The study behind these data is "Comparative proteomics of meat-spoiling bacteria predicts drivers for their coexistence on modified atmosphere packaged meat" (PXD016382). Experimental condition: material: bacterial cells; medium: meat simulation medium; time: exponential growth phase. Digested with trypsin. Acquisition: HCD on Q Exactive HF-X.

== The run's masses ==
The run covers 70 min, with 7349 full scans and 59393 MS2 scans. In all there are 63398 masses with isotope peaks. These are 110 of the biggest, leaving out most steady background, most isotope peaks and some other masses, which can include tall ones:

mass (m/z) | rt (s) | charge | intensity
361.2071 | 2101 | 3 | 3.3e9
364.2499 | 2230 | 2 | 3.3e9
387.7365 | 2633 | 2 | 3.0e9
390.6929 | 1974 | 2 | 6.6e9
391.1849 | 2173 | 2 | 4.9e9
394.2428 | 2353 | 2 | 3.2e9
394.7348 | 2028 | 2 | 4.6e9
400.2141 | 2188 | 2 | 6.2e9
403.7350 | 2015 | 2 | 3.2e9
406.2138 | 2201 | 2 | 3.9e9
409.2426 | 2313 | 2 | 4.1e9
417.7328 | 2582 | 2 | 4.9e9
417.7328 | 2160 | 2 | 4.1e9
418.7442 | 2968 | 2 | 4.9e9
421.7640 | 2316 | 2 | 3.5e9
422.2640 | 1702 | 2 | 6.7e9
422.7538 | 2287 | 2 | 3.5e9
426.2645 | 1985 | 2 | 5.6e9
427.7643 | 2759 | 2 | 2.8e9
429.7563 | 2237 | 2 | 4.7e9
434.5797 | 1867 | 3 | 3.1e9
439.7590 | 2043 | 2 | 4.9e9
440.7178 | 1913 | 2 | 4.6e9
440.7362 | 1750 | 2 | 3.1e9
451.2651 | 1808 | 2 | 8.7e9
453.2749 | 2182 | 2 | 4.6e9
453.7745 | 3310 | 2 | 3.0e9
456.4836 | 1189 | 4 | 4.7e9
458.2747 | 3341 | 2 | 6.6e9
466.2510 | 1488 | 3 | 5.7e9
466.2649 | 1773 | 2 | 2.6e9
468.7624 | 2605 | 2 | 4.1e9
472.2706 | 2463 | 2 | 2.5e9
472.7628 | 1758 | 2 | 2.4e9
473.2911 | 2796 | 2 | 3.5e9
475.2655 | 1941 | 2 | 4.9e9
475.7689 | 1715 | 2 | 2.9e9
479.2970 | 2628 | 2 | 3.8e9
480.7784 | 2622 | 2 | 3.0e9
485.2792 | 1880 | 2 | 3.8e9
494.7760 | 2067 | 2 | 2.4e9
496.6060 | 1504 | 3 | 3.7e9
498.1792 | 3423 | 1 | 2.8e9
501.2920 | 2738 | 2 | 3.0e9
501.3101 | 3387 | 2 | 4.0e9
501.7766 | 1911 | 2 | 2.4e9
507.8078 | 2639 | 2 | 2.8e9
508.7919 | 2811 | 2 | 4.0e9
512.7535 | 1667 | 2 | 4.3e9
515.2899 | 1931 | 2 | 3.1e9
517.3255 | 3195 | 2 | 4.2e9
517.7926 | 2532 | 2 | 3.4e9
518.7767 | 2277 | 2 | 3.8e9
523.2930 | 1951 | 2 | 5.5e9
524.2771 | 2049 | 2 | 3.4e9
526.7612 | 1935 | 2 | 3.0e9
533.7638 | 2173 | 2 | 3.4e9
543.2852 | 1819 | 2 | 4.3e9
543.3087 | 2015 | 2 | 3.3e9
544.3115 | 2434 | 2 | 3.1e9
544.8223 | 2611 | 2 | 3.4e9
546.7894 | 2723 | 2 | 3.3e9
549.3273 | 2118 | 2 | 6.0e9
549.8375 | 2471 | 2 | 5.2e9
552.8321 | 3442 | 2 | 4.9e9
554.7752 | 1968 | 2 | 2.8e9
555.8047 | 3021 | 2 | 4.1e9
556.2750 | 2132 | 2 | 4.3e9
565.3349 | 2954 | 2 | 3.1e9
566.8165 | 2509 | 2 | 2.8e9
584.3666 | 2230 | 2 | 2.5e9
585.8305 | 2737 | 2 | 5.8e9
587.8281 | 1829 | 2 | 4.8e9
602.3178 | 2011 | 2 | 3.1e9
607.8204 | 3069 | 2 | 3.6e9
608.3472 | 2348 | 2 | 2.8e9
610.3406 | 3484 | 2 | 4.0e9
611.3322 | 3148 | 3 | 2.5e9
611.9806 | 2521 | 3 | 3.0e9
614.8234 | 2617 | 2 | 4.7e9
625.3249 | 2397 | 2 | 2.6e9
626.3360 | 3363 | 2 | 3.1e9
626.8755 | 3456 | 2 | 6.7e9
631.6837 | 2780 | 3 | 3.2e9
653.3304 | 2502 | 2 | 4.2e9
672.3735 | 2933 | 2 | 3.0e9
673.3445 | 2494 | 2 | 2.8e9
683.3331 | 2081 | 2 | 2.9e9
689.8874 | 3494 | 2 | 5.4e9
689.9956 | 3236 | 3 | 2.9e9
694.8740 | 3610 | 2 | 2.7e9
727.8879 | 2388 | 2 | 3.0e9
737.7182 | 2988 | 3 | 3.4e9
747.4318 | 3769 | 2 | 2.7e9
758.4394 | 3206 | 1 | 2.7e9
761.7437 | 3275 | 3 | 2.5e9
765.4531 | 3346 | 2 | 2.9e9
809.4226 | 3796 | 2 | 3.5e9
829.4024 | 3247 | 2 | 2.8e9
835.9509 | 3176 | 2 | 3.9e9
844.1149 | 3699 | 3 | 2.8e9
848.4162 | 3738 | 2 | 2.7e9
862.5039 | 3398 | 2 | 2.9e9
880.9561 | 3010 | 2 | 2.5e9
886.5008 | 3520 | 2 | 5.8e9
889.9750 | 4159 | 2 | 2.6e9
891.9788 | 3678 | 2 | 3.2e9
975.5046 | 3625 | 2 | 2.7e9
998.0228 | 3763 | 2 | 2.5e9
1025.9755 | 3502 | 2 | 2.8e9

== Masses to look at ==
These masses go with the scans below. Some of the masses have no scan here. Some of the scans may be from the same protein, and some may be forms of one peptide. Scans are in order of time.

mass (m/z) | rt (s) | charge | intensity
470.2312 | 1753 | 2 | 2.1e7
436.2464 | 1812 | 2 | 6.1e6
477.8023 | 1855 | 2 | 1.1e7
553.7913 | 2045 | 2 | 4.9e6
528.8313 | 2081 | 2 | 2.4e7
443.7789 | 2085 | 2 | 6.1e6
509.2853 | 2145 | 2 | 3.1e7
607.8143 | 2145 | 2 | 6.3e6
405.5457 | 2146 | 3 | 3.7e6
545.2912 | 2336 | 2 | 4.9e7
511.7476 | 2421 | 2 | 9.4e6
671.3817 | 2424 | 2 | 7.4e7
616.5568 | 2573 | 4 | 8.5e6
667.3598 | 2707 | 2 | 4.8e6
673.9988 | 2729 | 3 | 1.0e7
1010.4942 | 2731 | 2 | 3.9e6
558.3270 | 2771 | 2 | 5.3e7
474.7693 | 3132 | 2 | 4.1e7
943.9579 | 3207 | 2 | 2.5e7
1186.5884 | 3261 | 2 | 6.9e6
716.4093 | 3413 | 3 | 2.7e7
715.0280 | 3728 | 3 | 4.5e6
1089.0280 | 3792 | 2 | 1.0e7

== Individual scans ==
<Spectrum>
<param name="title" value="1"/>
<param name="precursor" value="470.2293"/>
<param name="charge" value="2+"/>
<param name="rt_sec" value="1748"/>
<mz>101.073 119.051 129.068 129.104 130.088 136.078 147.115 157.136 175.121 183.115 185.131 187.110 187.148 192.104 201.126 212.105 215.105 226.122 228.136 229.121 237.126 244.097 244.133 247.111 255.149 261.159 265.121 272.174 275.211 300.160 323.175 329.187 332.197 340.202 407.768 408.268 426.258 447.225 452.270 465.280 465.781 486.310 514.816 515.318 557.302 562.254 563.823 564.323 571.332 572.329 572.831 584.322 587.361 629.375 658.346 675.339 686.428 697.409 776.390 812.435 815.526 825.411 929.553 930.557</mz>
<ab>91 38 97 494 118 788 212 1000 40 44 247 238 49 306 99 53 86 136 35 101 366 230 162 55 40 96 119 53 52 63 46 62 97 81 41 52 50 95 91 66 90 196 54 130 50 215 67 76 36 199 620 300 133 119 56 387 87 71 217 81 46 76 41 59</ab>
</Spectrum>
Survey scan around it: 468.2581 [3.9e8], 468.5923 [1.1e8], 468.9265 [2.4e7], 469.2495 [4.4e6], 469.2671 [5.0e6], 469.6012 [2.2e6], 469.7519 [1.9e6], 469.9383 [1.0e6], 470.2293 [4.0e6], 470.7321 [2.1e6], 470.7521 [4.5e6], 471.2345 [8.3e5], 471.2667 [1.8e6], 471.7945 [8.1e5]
Labelled peaks: 129.104 [y(1)-H2O], 130.088 [y(1)-NH3], 136.078 [immonium Y], 147.115 [y(1)], 237.126 [a(2)], 244.133 [y(2)-NH3], 247.111 [b(2)-H2O], 261.159 [y(2)], 265.121 [b(2)], 332.197 [y(3)], 447.225 [y(4)], 562.254 [y(5)], 675.339 [y(6)], 776.390 [y(7)]
ID: YTIDDANK
Match probability: 0.99
Probable second peptide in the scan: GADLNPTPR, 2+, precursor 470.75. Ions: 129.068 [b(2)], 175.121 [y(1)], 244.097 [b(3)], 272.174 [y(2)], 584.322 [y(5)], 697.409 [y(6)], 812.435 [y(7)]

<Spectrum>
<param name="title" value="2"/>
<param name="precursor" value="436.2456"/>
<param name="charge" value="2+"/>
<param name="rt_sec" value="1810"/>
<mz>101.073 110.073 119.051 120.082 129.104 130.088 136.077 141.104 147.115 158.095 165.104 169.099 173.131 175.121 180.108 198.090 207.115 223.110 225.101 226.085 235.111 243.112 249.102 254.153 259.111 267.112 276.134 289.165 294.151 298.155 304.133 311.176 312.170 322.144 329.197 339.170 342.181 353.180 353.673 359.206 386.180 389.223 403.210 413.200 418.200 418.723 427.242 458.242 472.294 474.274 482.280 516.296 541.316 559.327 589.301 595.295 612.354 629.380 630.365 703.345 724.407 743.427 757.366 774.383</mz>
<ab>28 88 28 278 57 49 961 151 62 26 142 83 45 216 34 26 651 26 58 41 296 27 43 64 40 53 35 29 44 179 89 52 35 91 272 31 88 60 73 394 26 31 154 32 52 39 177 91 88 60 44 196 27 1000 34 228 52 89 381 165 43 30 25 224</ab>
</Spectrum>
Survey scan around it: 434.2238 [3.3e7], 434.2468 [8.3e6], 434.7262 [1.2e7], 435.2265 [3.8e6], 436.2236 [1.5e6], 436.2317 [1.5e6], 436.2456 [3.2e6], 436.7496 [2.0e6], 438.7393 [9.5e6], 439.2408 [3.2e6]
Labelled peaks: 101.073 [a(1)], 158.095 [y(1)-NH3], 175.121 [y(1)], 225.101 [b(2)-H2O], 226.085 [b(2)-NH3], 243.112 [b(2)], 289.165 [y(2)], 339.170 [b(3)-NH3], 386.180 [y(3)-NH3], 403.210 [y(3)], 427.242 [prec-H2O++], 516.296 [y(4)], 612.354 [y(5)-NH3], 629.380 [y(5)], 743.427 [y(6)]
ID: QNILNNR
Match probability: 0.90

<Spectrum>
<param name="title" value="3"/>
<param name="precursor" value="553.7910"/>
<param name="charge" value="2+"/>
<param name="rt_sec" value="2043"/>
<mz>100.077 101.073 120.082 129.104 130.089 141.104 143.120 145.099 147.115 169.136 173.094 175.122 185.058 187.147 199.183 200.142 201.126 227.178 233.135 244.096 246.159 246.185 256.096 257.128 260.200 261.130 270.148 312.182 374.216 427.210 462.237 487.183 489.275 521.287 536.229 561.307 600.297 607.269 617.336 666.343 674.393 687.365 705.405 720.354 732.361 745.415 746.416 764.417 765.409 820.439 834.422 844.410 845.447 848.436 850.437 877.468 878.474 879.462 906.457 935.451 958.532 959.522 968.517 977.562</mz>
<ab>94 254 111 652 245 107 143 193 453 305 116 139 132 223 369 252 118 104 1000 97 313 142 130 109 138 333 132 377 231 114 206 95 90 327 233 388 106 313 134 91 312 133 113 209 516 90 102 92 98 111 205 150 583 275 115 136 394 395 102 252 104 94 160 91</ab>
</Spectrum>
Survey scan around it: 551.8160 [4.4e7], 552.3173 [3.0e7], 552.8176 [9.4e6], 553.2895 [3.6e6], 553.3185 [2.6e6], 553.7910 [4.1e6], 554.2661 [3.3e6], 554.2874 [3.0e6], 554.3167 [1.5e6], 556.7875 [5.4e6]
Labelled peaks: 101.073 [immonium Q], 129.104 [y(1)-H2O], 130.089 [y(1)-NH3], 147.115 [y(1)], 233.135 [a(2)], 246.185 [y(2)], 261.130 [b(2)], 374.216 [b(3)], 487.183 [internal DQNE], 489.275 [y(4)], 521.287 [prec-CH4SO++], 617.336 [y(5)], 732.361 [y(6)], 845.447 [y(7)], 958.532 [y(8)]
ID: M[Oxidation]LIDQNEVK isolated at M+1
Match probability: 0.99

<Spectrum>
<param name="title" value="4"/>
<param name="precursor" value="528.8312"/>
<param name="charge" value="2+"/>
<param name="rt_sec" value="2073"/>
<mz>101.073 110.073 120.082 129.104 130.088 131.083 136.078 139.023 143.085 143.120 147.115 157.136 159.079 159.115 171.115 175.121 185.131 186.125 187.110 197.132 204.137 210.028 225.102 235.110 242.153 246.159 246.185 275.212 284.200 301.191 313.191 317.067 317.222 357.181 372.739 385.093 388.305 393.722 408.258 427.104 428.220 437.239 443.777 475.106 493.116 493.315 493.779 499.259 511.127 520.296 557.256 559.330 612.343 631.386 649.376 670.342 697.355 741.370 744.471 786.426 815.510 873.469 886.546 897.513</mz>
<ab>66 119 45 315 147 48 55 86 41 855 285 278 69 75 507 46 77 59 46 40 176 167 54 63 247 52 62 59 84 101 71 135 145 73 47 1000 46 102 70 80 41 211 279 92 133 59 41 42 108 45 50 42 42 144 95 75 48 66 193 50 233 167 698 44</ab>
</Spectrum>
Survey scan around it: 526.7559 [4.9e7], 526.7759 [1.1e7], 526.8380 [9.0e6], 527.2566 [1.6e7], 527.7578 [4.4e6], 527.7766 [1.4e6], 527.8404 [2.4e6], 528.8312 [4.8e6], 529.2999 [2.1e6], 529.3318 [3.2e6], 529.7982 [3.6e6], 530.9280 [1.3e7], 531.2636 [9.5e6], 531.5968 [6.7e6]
Labelled peaks: 129.104 [y(1)-H2O], 130.088 [y(1)-NH3], 143.085 [internal AA], 143.120 [a(2)], 147.115 [y(1)], 157.136 [internal AL-CO], 171.115 [b(2)], 185.131 [internal AL], 242.153 [b(3)], 275.212 [y(2)], 313.191 [b(4)], 357.181 [internal LNE], 372.739 [y(6)++], 408.258 [y(7)++], 428.220 [internal ALNE], 443.777 [y(8)++], 493.315 [y(9)++], 631.386 [y(5)], 744.471 [y(6)], 815.510 [y(7)], 886.546 [y(8)]
ID: AVAALNELKK
Match probability: 0.99

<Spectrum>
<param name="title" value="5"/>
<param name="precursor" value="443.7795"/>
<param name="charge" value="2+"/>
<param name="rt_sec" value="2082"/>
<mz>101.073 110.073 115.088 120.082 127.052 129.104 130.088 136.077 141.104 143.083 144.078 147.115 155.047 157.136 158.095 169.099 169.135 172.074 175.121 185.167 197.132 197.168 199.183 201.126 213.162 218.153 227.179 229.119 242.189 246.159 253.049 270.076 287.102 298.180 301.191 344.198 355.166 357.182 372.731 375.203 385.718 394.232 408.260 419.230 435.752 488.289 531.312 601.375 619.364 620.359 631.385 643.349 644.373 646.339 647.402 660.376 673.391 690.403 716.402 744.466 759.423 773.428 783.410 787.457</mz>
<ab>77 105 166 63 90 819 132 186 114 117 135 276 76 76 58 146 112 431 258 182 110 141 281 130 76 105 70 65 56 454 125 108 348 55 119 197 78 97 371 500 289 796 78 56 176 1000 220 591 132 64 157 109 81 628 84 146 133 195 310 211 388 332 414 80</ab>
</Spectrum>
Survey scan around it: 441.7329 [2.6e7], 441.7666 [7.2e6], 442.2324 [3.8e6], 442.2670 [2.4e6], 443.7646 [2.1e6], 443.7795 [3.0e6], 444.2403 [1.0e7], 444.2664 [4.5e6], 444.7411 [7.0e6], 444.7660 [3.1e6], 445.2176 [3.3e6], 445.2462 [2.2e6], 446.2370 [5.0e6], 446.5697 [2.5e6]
Against scan 4, the neutral mass is about 170.10 Da lighter. Recurring here: scan 4's y(1), y(5), y(6), y(6)++ and y(7)++. Moved by the same mass: scan 4's b(4) to 143.083 (b(2) here).
Labelled peaks: 115.088 [a(2)], 129.104 [y(1)-H2O], 130.088 [y(1)-NH3], 143.083 [b(2)], 147.115 [y(1)], 372.731 [y(6)++], 408.260 [y(7)++], 631.385 [y(5)], 744.466 [y(6)]
ID: AALNELKK
Match probability: 0.55
Alternative assignments: IIQLSNAK - 0.20; other - 0.25

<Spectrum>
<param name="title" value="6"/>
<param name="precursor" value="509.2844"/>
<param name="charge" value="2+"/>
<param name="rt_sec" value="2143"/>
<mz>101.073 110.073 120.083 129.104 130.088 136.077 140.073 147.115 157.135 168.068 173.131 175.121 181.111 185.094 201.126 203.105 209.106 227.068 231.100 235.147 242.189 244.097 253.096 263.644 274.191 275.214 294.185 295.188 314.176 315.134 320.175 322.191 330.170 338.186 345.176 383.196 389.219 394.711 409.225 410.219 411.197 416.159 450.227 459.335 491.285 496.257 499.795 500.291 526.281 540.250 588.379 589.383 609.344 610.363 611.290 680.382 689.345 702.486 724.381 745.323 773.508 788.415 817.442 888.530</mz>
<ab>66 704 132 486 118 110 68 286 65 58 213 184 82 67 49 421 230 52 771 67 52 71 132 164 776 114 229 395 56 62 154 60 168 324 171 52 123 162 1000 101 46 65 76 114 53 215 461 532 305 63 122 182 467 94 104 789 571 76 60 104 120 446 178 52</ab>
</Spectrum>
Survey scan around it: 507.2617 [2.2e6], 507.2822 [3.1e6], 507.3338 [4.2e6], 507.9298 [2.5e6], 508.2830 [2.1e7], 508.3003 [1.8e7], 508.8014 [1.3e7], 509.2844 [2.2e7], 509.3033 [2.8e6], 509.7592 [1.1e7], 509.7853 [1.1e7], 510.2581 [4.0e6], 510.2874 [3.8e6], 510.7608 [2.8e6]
Labelled peaks: 110.073 [immonium H], 120.083 [immonium F], 173.131 [a(2)], 175.121 [y(1)], 201.126 [b(2)], 320.175 [b(3)-H2O], 322.191 [y(2)], 338.186 [b(3)], 409.225 [b(4)], 496.257 [y(4)], 609.344 [b(6)], 680.382 [y(6)], 817.442 [y(7)]
ID: SLHAISSFR
Match probability: 0.99

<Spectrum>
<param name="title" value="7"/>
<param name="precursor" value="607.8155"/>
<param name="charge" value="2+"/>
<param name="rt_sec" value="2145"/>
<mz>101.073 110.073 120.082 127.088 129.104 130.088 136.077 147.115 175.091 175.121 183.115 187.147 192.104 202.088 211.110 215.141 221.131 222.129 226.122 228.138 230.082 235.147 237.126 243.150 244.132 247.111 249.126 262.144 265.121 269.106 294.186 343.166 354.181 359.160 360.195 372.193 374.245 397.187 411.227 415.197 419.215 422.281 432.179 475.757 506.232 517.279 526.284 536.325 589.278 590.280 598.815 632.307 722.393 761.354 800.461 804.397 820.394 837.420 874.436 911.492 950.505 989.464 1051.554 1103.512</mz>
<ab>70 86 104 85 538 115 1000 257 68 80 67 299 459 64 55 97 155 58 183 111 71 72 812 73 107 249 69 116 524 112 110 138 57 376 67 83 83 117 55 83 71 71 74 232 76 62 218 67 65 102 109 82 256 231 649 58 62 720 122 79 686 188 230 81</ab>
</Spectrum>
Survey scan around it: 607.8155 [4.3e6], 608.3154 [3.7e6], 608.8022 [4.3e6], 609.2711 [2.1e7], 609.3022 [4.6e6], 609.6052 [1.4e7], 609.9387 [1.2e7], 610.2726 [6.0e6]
Against scan 1, the neutral mass is about 275.17 Da heavier. Shared peaks include that scan's b(2) and y(1). Shifted by that mass: that scan's y(2) to 536.325 (y(4) here), y(4) to 722.393 (y(6) here), y(5) to 837.420 (y(7) here), y(6) to 950.505 (y(8) here), y(7) to 1051.554 (y(9) here).
Labelled peaks: 120.082 [immonium F], 129.104 [y(1)-H2O], 130.088 [y(1)-NH3], 136.077 [immonium Y], 147.115 [y(1)], 187.147 [internal TI-CO], 215.141 [internal TI], 237.126 [a(2)], 243.150 [internal NK], 247.111 [b(2)-H2O], 265.121 [b(2)], 294.186 [y(2)], 360.195 [b(3)-H2O], 419.215 [y(7)++], 422.281 [y(3)], 475.757 [y(8)++], 517.279 [y(9)-H2O++], 526.284 [y(9)++], 536.325 [y(4)], 598.815 [prec-H2O++], 722.393 [y(6)], 820.394 [y(7)-NH3], 837.420 [y(7)], 950.505 [y(8)], 1051.554 [y(9)]
ID: YTIDDANKFK
Match probability: 0.99

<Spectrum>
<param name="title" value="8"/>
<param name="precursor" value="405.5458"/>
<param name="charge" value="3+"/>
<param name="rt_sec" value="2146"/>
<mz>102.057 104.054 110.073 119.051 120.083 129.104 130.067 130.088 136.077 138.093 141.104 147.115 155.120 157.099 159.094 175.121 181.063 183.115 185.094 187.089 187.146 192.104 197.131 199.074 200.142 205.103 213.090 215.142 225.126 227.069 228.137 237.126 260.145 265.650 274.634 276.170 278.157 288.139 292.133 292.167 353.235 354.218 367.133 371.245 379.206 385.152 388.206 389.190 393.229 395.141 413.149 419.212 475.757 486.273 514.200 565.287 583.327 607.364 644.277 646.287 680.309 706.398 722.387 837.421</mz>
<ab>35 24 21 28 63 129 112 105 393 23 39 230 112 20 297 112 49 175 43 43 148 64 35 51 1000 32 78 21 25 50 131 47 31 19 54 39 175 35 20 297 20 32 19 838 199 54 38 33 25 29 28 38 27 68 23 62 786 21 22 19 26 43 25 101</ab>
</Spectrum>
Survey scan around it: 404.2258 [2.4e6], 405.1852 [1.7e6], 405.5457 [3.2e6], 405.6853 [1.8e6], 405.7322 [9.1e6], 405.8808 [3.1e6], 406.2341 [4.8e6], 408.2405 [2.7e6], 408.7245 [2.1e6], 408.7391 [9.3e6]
Same neutral mass as scan 7, at another charge and at about the same time. The peaks in common include that scan's y(1), y(6), y(7), y(7)++ and y(8)++.
Labelled peaks: 120.083 [immonium F], 129.104 [y(1)-H2O], 130.088 [y(1)-NH3], 136.077 [immonium Y], 147.115 [y(1)], 237.126 [a(2)], 419.212 [y(7)++], 475.757 [y(8)++], 607.364 [y(5)], 722.387 [y(6)], 837.421 [y(7)]
ID: YTIDDANKFK
Match probability: 0.99

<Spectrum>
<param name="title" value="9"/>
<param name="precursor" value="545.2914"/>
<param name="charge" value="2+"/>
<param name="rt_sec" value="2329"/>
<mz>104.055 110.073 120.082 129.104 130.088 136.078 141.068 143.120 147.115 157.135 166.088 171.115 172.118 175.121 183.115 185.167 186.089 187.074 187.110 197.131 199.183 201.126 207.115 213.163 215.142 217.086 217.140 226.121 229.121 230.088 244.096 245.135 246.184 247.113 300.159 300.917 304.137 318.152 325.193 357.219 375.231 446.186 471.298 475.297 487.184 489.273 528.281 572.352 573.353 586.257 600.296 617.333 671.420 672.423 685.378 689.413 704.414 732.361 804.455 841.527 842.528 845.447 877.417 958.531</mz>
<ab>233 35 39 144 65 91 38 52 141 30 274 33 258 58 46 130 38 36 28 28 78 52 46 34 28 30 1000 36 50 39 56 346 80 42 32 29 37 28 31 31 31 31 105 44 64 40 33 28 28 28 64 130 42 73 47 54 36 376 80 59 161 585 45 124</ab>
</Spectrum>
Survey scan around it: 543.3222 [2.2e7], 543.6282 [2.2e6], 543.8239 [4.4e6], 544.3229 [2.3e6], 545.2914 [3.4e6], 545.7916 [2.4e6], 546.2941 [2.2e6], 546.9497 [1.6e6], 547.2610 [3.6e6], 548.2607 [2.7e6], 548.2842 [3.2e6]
Labelled peaks: 104.055 [immonium M], 129.104 [y(1)-H2O], 130.088 [y(1)-NH3], 147.115 [y(1)], 201.126 [internal ID-CO], 217.140 [a(2)], 229.121 [internal ID], 244.096 [internal DQ], 245.135 [b(2)], 246.184 [y(2)], 357.219 [y(3)-H2O], 375.231 [y(3)], 487.184 [internal DQNE], 489.273 [y(4)], 617.333 [y(5)], 732.361 [y(6)], 845.447 [y(7)], 958.531 [y(8)]
ID: MLIDQNEVK
Match probability: 0.99

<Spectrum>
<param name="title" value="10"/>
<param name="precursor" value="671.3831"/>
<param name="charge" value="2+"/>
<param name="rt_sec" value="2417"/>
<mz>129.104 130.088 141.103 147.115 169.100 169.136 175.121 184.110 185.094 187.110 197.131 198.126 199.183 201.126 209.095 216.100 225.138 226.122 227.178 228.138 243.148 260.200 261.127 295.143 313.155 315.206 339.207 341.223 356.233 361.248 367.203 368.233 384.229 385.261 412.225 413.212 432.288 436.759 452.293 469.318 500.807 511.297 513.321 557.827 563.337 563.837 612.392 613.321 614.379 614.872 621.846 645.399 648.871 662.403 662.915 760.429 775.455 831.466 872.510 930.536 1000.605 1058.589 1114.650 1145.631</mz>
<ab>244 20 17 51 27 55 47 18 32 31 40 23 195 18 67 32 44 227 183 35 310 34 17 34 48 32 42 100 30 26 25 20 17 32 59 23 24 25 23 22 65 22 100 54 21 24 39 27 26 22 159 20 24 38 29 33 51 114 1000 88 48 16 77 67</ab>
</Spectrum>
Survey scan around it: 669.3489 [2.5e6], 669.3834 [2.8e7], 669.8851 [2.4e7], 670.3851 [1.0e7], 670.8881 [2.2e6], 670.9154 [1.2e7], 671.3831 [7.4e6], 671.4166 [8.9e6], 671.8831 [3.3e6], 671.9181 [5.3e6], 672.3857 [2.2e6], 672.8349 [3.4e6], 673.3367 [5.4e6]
Labelled peaks: 129.104 [y(1)-H2O], 130.088 [y(1)-NH3], 147.115 [y(1)], 169.136 [a(2)], 197.131 [b(2)], 260.200 [y(2)], 361.248 [y(3)], 384.229 [a(4)], 412.225 [b(4)], 432.288 [y(4)], 511.297 [b(5)], 621.846 [y(12)++], 645.399 [y(6)], 760.429 [y(7)], 831.466 [y(8)], 930.536 [y(9)], 1058.589 [y(10)], 1145.631 [y(11)]
ID: VPSQVADNVATLK
Match probability: 0.99
Probable second peptide in the scan: LLNKPYVGAPLR, 2+, precursor 670.92. Ions: 175.121 [y(1)], 227.178 [b(2)], 341.223 [b(3)], 385.261 [y(3)], 469.318 [b(4)], 513.321 [y(5)], 612.392 [y(6)], 775.455 [y(7)], 872.510 [y(8)], 1000.605 [y(9)], 1114.650 [y(10)]

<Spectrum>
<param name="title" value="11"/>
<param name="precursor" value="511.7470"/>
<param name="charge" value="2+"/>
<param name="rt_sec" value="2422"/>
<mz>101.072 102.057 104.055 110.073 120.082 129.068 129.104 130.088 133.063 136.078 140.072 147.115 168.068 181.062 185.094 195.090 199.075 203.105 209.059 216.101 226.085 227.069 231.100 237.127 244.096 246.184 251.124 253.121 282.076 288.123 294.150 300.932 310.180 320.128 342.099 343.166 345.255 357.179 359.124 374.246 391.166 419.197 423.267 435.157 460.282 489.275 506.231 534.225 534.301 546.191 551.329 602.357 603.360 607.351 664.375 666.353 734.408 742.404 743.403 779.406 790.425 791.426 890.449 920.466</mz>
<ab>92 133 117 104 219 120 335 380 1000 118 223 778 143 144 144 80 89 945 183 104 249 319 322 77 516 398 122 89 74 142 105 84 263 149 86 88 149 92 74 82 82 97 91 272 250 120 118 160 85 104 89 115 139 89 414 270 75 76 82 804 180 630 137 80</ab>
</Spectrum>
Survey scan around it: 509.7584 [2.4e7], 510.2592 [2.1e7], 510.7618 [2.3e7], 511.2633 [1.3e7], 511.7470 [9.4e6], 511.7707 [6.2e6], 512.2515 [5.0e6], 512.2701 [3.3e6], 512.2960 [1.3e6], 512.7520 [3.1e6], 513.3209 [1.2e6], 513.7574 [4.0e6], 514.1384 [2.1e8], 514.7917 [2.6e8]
Labelled peaks: 101.072 [immonium Q], 120.082 [immonium F], 129.104 [y(1)-H2O], 130.088 [y(1)-NH3], 147.115 [y(1)], 216.101 [a(2)], 226.085 [b(2)-H2O], 227.069 [b(2)-NH3], 244.096 [b(2)], 246.184 [y(2)], 320.128 [internal DGF], 342.099 [b(3)-NH3], 345.255 [y(3)], 359.124 [b(3)], 419.197 [internal GFDV], 435.157 [internal DGFD], 460.282 [y(4)], 546.191 [b(5)-NH3], 607.351 [y(5)], 664.375 [y(6)], 779.406 [y(7)]
ID: DQDGFDVVK
Match probability: 0.90
Probable second peptide in the scan: TEGMLDNIK, 2+, precursor 510.76. Ions: 231.100 [b(2)], 288.123 [b(3)], 374.246 [y(3)], 489.275 [y(4)], 602.357 [y(5)], 790.425 [y(7)]

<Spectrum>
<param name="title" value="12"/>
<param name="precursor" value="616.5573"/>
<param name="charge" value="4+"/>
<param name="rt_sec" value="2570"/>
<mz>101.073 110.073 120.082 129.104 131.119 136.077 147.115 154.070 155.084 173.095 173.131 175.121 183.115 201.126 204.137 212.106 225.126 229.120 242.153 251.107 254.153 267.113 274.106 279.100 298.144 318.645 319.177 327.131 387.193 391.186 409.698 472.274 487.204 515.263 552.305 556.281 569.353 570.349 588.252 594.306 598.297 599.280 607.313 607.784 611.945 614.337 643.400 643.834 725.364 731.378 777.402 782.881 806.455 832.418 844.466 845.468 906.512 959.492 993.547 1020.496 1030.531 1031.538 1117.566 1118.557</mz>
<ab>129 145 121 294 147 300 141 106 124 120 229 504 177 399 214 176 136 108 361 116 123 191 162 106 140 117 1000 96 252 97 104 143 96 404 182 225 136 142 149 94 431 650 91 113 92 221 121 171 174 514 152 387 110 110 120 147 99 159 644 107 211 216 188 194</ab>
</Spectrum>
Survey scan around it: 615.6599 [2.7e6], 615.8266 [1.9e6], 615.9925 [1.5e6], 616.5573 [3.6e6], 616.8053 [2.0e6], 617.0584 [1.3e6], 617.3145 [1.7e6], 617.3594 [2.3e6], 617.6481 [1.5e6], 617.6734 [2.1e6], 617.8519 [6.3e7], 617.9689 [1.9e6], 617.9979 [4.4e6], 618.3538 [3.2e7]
Labelled peaks: 101.073 [immonium Q], 110.073 [immonium H], 136.077 [immonium Y], 173.095 [a(2)], 175.121 [y(1)], 391.186 [b(7)-H2O++], 594.306 [y(9)++], 643.400 [y(5)], 643.834 [y(10)++], 725.364 [y(11)++], 782.881 [y(12)++], 806.455 [y(6)], 832.418 [y(13)++]
ID: EANKNNQVDYVEDHYNLIQR isolated at M+1
Match probability: 0.85
Alternative assignments: other - 0.15

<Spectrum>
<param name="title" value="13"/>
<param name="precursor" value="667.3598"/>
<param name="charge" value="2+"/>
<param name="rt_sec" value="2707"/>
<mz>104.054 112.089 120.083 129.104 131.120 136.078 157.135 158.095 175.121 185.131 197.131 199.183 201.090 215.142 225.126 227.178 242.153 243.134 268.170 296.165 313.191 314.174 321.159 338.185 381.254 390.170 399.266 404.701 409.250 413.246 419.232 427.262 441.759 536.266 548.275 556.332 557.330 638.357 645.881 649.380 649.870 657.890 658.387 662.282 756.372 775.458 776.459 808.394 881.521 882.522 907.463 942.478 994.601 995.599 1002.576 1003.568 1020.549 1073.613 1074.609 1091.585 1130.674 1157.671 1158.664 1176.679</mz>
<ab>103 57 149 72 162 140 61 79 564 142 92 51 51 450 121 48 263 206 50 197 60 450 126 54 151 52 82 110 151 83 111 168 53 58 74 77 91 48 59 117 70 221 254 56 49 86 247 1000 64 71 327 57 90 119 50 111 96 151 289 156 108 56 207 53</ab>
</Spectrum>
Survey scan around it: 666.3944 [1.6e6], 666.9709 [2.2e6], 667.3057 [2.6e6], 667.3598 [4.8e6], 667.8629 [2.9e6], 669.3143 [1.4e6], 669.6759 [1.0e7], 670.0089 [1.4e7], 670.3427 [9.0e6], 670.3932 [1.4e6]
Labelled peaks: 129.104 [y(1)-H2O], 136.078 [immonium Y], 157.135 [internal IA-CO], 185.131 [internal IA], 197.131 [internal VP], 215.142 [a(2)], 225.126 [b(2)-H2O], 243.134 [b(2)], 296.165 [b(3)-H2O], 314.174 [b(3)], 381.254 [internal AIVP], 390.170 [internal PYE], 399.266 [a(4)], 404.701 [y(7)++], 409.250 [b(4)-H2O], 419.232 [y(4)], 427.262 [b(4)], 548.275 [y(5)], 662.282 [internal PYESNA], 808.394 [y(7)], 907.463 [y(8)], 1020.549 [y(9)], 1091.585 [y(10)]
ID: EIAIVPYESNAK
Match probability: 0.99

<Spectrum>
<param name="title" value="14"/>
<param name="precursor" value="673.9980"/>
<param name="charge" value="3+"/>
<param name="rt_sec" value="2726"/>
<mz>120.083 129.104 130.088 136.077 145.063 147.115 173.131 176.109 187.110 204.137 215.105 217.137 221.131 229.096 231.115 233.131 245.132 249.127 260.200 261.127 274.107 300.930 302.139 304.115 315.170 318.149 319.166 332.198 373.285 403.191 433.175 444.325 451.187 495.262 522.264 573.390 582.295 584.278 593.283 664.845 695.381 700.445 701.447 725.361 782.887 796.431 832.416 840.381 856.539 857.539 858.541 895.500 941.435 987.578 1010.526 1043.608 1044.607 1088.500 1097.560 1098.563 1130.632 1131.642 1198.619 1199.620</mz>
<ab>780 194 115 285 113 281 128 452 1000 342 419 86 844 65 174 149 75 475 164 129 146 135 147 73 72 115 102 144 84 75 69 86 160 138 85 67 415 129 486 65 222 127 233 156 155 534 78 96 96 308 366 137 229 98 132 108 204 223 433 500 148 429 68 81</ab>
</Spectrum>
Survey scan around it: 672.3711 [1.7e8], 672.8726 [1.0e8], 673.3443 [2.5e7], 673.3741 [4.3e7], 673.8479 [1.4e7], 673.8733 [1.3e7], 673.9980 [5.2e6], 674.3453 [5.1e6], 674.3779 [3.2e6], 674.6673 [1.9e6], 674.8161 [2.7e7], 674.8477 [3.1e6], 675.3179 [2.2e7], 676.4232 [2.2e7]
Labelled peaks: 136.077 [immonium Y], 229.096 [b(2)], 725.361 [y(11)++], 782.887 [y(12)++], 832.416 [y(13)++]
ID: NNQVDYVEDHYNLIQR
Match probability: 0.90

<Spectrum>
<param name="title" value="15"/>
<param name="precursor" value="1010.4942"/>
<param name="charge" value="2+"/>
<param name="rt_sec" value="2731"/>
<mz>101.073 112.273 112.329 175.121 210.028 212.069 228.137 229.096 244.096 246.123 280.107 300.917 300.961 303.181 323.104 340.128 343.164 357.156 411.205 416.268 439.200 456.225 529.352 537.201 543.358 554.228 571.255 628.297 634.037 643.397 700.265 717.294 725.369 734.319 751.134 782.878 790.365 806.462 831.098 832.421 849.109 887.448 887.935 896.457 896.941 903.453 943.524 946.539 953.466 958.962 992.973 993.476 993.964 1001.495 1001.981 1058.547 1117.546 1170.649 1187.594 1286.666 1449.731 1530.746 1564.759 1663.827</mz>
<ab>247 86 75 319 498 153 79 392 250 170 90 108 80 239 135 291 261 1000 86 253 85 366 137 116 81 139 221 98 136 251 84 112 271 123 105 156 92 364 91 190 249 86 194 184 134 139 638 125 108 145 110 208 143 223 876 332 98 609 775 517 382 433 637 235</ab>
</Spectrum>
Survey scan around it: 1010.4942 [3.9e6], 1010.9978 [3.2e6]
The same neutral mass as scan 14, in a different charge state and at about the same time. The peaks in common include that scan's b(2), y(11)++, y(12)++ and y(13)++.
Labelled peaks: 101.073 [immonium Q], 175.121 [y(1)], 212.069 [b(2)-NH3], 228.137 [internal QV], 229.096 [b(2)], 303.181 [y(2)], 340.128 [b(3)-NH3], 343.164 [internal QVD], 357.156 [b(3)], 416.268 [y(3)], 439.200 [b(4)-NH3], 456.225 [b(4)], 529.352 [y(4)], 554.228 [b(5)-NH3], 571.255 [b(5)], 643.397 [y(5)], 717.294 [b(6)-NH3], 725.369 [y(11)++], 734.319 [b(6)], 782.878 [y(12)++], 806.462 [y(6)], 832.421 [y(13)++], 887.448 [y(14)-H2O++], 887.935 [y(14)-NH3++], 943.524 [y(7)], 953.466 [y(15)++], 1001.495 [prec-H2O++], 1001.981 [prec-NH3++], 1058.547 [y(8)], 1187.594 [y(9)], 1286.666 [y(10)], 1449.731 [y(11)], 1564.759 [y(12)], 1663.827 [y(13)]
ID: NNQVDYVEDHYNLIQR
Match probability: 0.99

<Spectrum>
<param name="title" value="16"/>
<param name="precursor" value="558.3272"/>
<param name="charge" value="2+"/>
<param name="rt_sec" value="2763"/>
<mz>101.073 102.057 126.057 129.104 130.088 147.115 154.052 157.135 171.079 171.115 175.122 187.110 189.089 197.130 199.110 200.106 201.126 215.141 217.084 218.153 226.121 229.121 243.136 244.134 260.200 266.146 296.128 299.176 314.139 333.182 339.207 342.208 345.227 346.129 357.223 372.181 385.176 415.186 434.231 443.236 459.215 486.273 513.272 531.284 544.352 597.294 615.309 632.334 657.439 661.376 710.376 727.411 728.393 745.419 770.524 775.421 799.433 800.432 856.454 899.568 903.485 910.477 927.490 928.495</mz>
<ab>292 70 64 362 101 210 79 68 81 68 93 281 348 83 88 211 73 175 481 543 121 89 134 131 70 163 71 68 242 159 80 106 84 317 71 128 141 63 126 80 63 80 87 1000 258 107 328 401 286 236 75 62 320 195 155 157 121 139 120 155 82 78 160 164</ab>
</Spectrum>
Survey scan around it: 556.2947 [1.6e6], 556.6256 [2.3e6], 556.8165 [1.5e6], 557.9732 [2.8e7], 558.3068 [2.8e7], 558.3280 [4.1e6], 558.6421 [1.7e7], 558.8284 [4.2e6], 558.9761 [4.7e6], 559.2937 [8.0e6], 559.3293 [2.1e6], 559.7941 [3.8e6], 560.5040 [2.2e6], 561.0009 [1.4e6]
Labelled peaks: 101.073 [immonium Q], 102.057 [immonium E], 129.104 [y(1)-H2O], 130.088 [y(1)-NH3], 147.115 [y(1)], 189.089 [a(2)], 217.084 [b(2)], 260.200 [y(2)], 299.176 [internal IGQ], 346.129 [b(3)], 372.181 [internal EEI], 459.215 [b(4)], 544.352 [y(5)], 657.439 [y(6)], 770.524 [y(7)], 856.454 [b(8)], 899.568 [y(8)]
ID: SEEIIGQVIK
Match probability: 0.99
Probable second peptide in the scan: DKLEEIAQLTPTDAK, 3+, precursor 557.97. Ions: 218.153 [y(2)], 244.134 [b(2)], 333.182 [y(3)], 434.231 [y(4)], 531.284 [y(5)], 615.309 [b(5)], 632.334 [y(6)], 728.393 [b(6)], 745.419 [y(7)], 799.433 [b(7)], 927.490 [b(8)]

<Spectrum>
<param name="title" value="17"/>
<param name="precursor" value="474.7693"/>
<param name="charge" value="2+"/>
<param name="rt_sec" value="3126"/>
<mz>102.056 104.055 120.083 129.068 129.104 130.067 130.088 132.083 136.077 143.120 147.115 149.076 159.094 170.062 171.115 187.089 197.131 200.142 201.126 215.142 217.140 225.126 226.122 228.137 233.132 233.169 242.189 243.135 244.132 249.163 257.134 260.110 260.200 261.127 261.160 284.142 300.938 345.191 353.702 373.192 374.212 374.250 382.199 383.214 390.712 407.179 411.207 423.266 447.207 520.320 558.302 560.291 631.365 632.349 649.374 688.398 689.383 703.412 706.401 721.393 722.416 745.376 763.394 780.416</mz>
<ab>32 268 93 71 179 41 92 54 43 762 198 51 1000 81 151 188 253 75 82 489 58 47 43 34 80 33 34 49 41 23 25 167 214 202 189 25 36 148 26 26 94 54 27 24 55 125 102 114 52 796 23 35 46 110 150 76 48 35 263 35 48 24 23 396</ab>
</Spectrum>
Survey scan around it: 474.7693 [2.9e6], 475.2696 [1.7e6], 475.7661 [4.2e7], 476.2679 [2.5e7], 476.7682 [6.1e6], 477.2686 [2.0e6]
Labelled peaks: 102.056 [a(1)], 129.104 [y(1)-H2O], 130.088 [y(1)-NH3], 136.077 [immonium Y], 147.115 [y(1)], 159.094 [immonium W], 215.142 [a(2)], 225.126 [b(2)-H2O], 233.132 [internal PY-CO], 242.189 [y(2)-H2O], 243.135 [b(2)], 260.200 [y(2)], 261.127 [internal PY], 284.142 [internal WP], 345.191 [y(5)-NH3++], 353.702 [y(5)++], 374.212 [internal PYL], 411.207 [b(3)-H2O], 423.266 [y(3)], 447.207 [internal WPY], 520.320 [y(4)], 560.291 [internal IWPY], 706.401 [y(5)]
ID: EIWPYLK
Match probability: 0.90

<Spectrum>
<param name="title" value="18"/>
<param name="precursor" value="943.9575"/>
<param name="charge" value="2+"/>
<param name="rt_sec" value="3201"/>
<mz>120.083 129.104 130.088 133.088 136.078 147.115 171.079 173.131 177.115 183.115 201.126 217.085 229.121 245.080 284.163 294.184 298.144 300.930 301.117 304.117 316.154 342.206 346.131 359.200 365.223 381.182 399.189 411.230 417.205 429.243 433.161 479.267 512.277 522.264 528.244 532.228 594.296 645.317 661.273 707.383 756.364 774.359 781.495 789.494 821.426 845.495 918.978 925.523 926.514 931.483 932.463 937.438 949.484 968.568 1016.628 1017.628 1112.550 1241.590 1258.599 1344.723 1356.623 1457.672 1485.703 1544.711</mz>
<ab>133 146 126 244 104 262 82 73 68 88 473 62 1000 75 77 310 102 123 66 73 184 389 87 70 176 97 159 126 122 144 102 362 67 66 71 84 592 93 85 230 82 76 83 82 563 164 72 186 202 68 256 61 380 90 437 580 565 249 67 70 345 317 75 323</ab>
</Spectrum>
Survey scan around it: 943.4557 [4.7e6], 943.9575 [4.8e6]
Labelled peaks: 120.083 [immonium F], 129.104 [y(1)-H2O], 130.088 [y(1)-NH3], 136.078 [immonium Y], 147.115 [y(1)], 201.126 [a(2)], 217.085 [internal TD], 229.121 [b(2)], 245.080 [internal DE], 294.184 [y(2)], 298.144 [internal DLS-H2O], 301.117 [internal DNA], 304.117 [internal STD], 316.154 [internal DLS], 342.206 [b(3)], 346.131 [internal TDE], 365.223 [y(3)], 411.230 [b(4)-H2O], 417.205 [internal DLST], 429.243 [b(4)], 433.161 [internal STDE], 479.267 [y(4)], 512.277 [b(5)-H2O], 594.296 [y(5)], 645.317 [b(6)], 707.383 [y(6)], 774.359 [b(7)], 821.426 [y(7)], 931.483 [y(8)-H2O], 932.463 [y(8)-NH3], 949.484 [y(8)], 1112.550 [y(9)], 1241.590 [y(10)], 1356.623 [y(11)], 1457.672 [y(12)], 1544.711 [y(13)]
ID: IDLSTDEYQNIDNAFK isolated at M+1
Match probability: 0.99

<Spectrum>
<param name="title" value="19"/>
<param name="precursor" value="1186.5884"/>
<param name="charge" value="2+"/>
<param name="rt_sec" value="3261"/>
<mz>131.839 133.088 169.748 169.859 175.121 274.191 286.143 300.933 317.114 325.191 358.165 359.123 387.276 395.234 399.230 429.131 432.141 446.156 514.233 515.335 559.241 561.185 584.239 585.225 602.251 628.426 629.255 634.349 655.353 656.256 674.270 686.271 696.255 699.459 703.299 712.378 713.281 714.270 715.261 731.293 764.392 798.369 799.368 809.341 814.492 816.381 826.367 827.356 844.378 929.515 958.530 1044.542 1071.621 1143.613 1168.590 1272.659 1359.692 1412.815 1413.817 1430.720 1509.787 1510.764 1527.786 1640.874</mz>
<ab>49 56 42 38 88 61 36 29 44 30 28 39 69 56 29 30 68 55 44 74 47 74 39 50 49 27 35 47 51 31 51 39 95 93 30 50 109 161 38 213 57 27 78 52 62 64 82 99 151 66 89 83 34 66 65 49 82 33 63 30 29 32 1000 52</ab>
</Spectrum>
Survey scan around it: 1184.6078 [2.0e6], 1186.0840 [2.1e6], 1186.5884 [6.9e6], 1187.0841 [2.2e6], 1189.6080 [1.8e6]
Labelled peaks: none made
ID: not identified

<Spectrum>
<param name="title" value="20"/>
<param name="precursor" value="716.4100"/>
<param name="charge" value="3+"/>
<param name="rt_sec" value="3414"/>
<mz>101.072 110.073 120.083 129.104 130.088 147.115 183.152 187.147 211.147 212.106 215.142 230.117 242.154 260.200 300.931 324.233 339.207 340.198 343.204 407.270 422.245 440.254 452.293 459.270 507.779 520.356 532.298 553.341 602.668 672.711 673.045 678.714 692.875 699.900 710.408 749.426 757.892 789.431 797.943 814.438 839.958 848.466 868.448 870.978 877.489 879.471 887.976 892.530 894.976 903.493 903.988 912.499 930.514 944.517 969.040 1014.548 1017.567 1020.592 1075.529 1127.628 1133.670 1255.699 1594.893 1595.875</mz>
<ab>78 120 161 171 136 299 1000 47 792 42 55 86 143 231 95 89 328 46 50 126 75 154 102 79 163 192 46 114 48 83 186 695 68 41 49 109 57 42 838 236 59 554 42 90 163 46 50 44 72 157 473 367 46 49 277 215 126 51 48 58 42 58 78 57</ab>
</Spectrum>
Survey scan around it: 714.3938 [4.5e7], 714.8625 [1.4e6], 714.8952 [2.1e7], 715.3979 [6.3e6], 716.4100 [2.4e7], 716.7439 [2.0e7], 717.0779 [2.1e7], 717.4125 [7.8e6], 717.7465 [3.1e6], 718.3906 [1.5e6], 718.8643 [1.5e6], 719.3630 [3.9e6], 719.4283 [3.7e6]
Labelled peaks: none made
ID: unknown

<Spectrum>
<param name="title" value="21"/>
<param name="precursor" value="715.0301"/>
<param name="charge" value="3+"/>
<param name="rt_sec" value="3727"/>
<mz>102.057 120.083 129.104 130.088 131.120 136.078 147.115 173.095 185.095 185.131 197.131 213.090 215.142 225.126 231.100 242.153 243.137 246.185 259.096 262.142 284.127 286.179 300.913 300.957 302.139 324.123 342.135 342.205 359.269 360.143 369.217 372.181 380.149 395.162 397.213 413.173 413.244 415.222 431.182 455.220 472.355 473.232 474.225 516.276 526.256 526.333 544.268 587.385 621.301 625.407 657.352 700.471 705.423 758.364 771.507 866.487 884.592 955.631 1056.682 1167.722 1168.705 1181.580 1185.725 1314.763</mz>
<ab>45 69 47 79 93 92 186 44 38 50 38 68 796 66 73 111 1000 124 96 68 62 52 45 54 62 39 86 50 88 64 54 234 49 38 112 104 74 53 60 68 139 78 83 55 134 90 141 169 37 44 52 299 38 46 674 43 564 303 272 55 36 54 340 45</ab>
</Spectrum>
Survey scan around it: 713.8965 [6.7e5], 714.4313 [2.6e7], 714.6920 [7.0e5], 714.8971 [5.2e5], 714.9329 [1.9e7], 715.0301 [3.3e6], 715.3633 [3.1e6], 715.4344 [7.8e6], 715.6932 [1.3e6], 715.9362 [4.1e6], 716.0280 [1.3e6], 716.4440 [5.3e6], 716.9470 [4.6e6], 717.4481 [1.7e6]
Labelled peaks: 120.083 [immonium F], 129.104 [y(1)-H2O], 130.088 [y(1)-NH3], 136.078 [immonium Y], 147.115 [y(1)], 225.126 [b(2)-NH3], 242.153 [b(2)], 262.142 [y(2)], 360.143 [y(3)-NH3], 474.225 [y(4)], 621.301 [b(5)], 1181.580 [y(9)]
ID: LQTDYIDIFYIHFPDDK
Match probability: 0.90
Probable second peptide in the scan: LEETALALDLLVK, 2+, precursor 714.43. Ions: 243.137 [b(2)], 246.185 [y(2)], 359.269 [y(3)], 372.181 [b(3)], 472.355 [y(4)], 473.232 [b(4)], 544.268 [b(5)], 587.385 [y(5)], 657.352 [b(6)], 700.471 [y(6)], 771.507 [y(7)], 884.592 [y(8)], 955.631 [y(9)], 1056.682 [y(10)], 1185.725 [y(11)], 1314.763 [y(12)]

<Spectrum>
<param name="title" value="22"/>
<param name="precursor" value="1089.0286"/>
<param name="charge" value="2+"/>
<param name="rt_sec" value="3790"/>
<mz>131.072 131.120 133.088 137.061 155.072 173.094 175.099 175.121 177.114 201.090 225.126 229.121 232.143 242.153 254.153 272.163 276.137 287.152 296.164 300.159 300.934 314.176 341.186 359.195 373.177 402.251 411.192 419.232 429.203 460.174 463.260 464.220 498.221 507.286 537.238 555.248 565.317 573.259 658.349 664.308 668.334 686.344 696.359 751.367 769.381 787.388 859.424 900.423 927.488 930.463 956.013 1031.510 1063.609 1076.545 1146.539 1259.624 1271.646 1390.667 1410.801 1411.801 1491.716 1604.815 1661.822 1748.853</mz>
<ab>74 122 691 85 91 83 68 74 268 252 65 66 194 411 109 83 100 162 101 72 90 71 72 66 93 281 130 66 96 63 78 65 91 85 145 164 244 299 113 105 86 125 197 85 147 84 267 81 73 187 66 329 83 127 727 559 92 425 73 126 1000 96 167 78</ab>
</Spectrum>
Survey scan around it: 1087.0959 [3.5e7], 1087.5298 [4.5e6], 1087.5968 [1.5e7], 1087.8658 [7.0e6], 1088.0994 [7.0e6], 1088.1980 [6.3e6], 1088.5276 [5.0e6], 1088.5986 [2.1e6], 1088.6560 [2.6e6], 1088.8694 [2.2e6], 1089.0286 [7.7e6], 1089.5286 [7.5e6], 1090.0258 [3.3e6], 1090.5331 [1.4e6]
Labelled peaks: 173.094 [a(2)], 175.121 [y(1)], 201.090 [b(2)], 229.121 [internal LD], 232.143 [y(2)], 254.153 [internal GIT-H2O], 272.163 [internal GIT], 296.164 [b(3)-H2O], 300.159 [internal ALD], 314.176 [b(3)], 359.195 [internal SGIT], 373.177 [internal LDSG], 402.251 [y(4)], 411.192 [b(4)-H2O], 429.203 [b(4)], 498.221 [b(5)-H2O], 555.248 [b(6)-H2O], 565.317 [y(5)], 573.259 [b(6)], 658.349 [a(7)], 668.334 [b(7)-H2O], 686.344 [b(7)], 696.359 [y(6)], 769.381 [b(8)-H2O], 787.388 [b(8)], 859.424 [y(7)], 900.423 [b(9)-H2O], 930.463 [y(8)], 1146.539 [b(11)], 1259.624 [y(11)], 1390.667 [y(12)], 1491.716 [y(13)], 1604.815 [y(14)], 1661.822 [y(15)], 1748.853 [y(16)]
ID: EALDSGITMIDTAYMYGLGR
Match probability: 0.99

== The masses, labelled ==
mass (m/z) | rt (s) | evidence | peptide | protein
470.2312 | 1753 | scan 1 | YTIDDANK | Oxidoreductase ion channel (A0ABM9VA29)
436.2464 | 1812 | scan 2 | QNILNNR | Uncharacterized protein (A0A9Q3XU65)
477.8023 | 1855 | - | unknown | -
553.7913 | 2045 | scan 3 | M[Oxidation]LIDQNEVK isolated at M+1 | Oxidoreductase ion channel (A0ABM9VA29)
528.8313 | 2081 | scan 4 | AVAALNELKK | Oxidoreductase ion channel (A0ABM9VA29)
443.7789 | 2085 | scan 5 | AALNELKK (uncertain) | Oxidoreductase ion channel (A0ABM9VA29), if the peptide is right
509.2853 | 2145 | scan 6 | SLHAISSFR | Uncharacterized protein (A0A9Q3XU65)
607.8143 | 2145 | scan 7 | YTIDDANKFK | Oxidoreductase ion channel (A0ABM9VA29)
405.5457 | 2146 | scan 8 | YTIDDANKFK | Oxidoreductase ion channel (A0ABM9VA29)
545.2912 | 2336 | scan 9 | MLIDQNEVK | Oxidoreductase ion channel (A0ABM9VA29)
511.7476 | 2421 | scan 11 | DQDGFDVVK | Oxidoreductase ion channel (A0ABM9VA29)
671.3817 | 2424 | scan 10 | VPSQVADNVATLK | Oxidoreductase ion channel (A0ABM9VA29)
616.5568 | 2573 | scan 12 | EANKNNQVDYVEDHYNLIQR isolated at M+1 | Oxidoreductase ion channel (A0ABM9VA29)
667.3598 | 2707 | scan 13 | EIAIVPYESNAK | Uncharacterized protein (A0A9Q3XU65)
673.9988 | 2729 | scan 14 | NNQVDYVEDHYNLIQR | Oxidoreductase ion channel (A0ABM9VA29)
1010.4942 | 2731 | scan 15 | NNQVDYVEDHYNLIQR | Oxidoreductase ion channel (A0ABM9VA29)
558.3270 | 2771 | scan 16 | SEEIIGQVIK | Oxidoreductase ion channel (A0ABM9VA29)
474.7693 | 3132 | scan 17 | EIWPYLK | Oxidoreductase ion channel (A0ABM9VA29)
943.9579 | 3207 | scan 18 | IDLSTDEYQNIDNAFK isolated at M+1 | Oxidoreductase ion channel (A0ABM9VA29)
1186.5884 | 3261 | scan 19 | unknown | -
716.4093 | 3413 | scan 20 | unknown | -
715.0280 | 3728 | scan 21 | LQTDYIDIFYIHFPDDK | Oxidoreductase ion channel (A0ABM9VA29)
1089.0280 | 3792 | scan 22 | EALDSGITMIDTAYMYGLGR | Oxidoreductase ion channel (A0ABM9VA29)

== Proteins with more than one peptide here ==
- Scans 1, 3, 4, 7, 8, 9, 10, 11, 12, 14, 15, 16, 17, 18, 21 and 22: 13 peptides of Oxidoreductase ion channel (C122C_1782, A0ABM9VA29). These scans cover residues 1-9, 36-74, 115-131, 137-146, 165-184, 189-195, 216-225 and 276-304 of its 306 residues. Scan 5 may belong here too.
- Scans 2, 6 and 13: 3 peptides of Uncharacterized protein (C122C_1216, A0A9Q3XU65). These scans cover residues 23-38 and 55-66 of its 144 residues.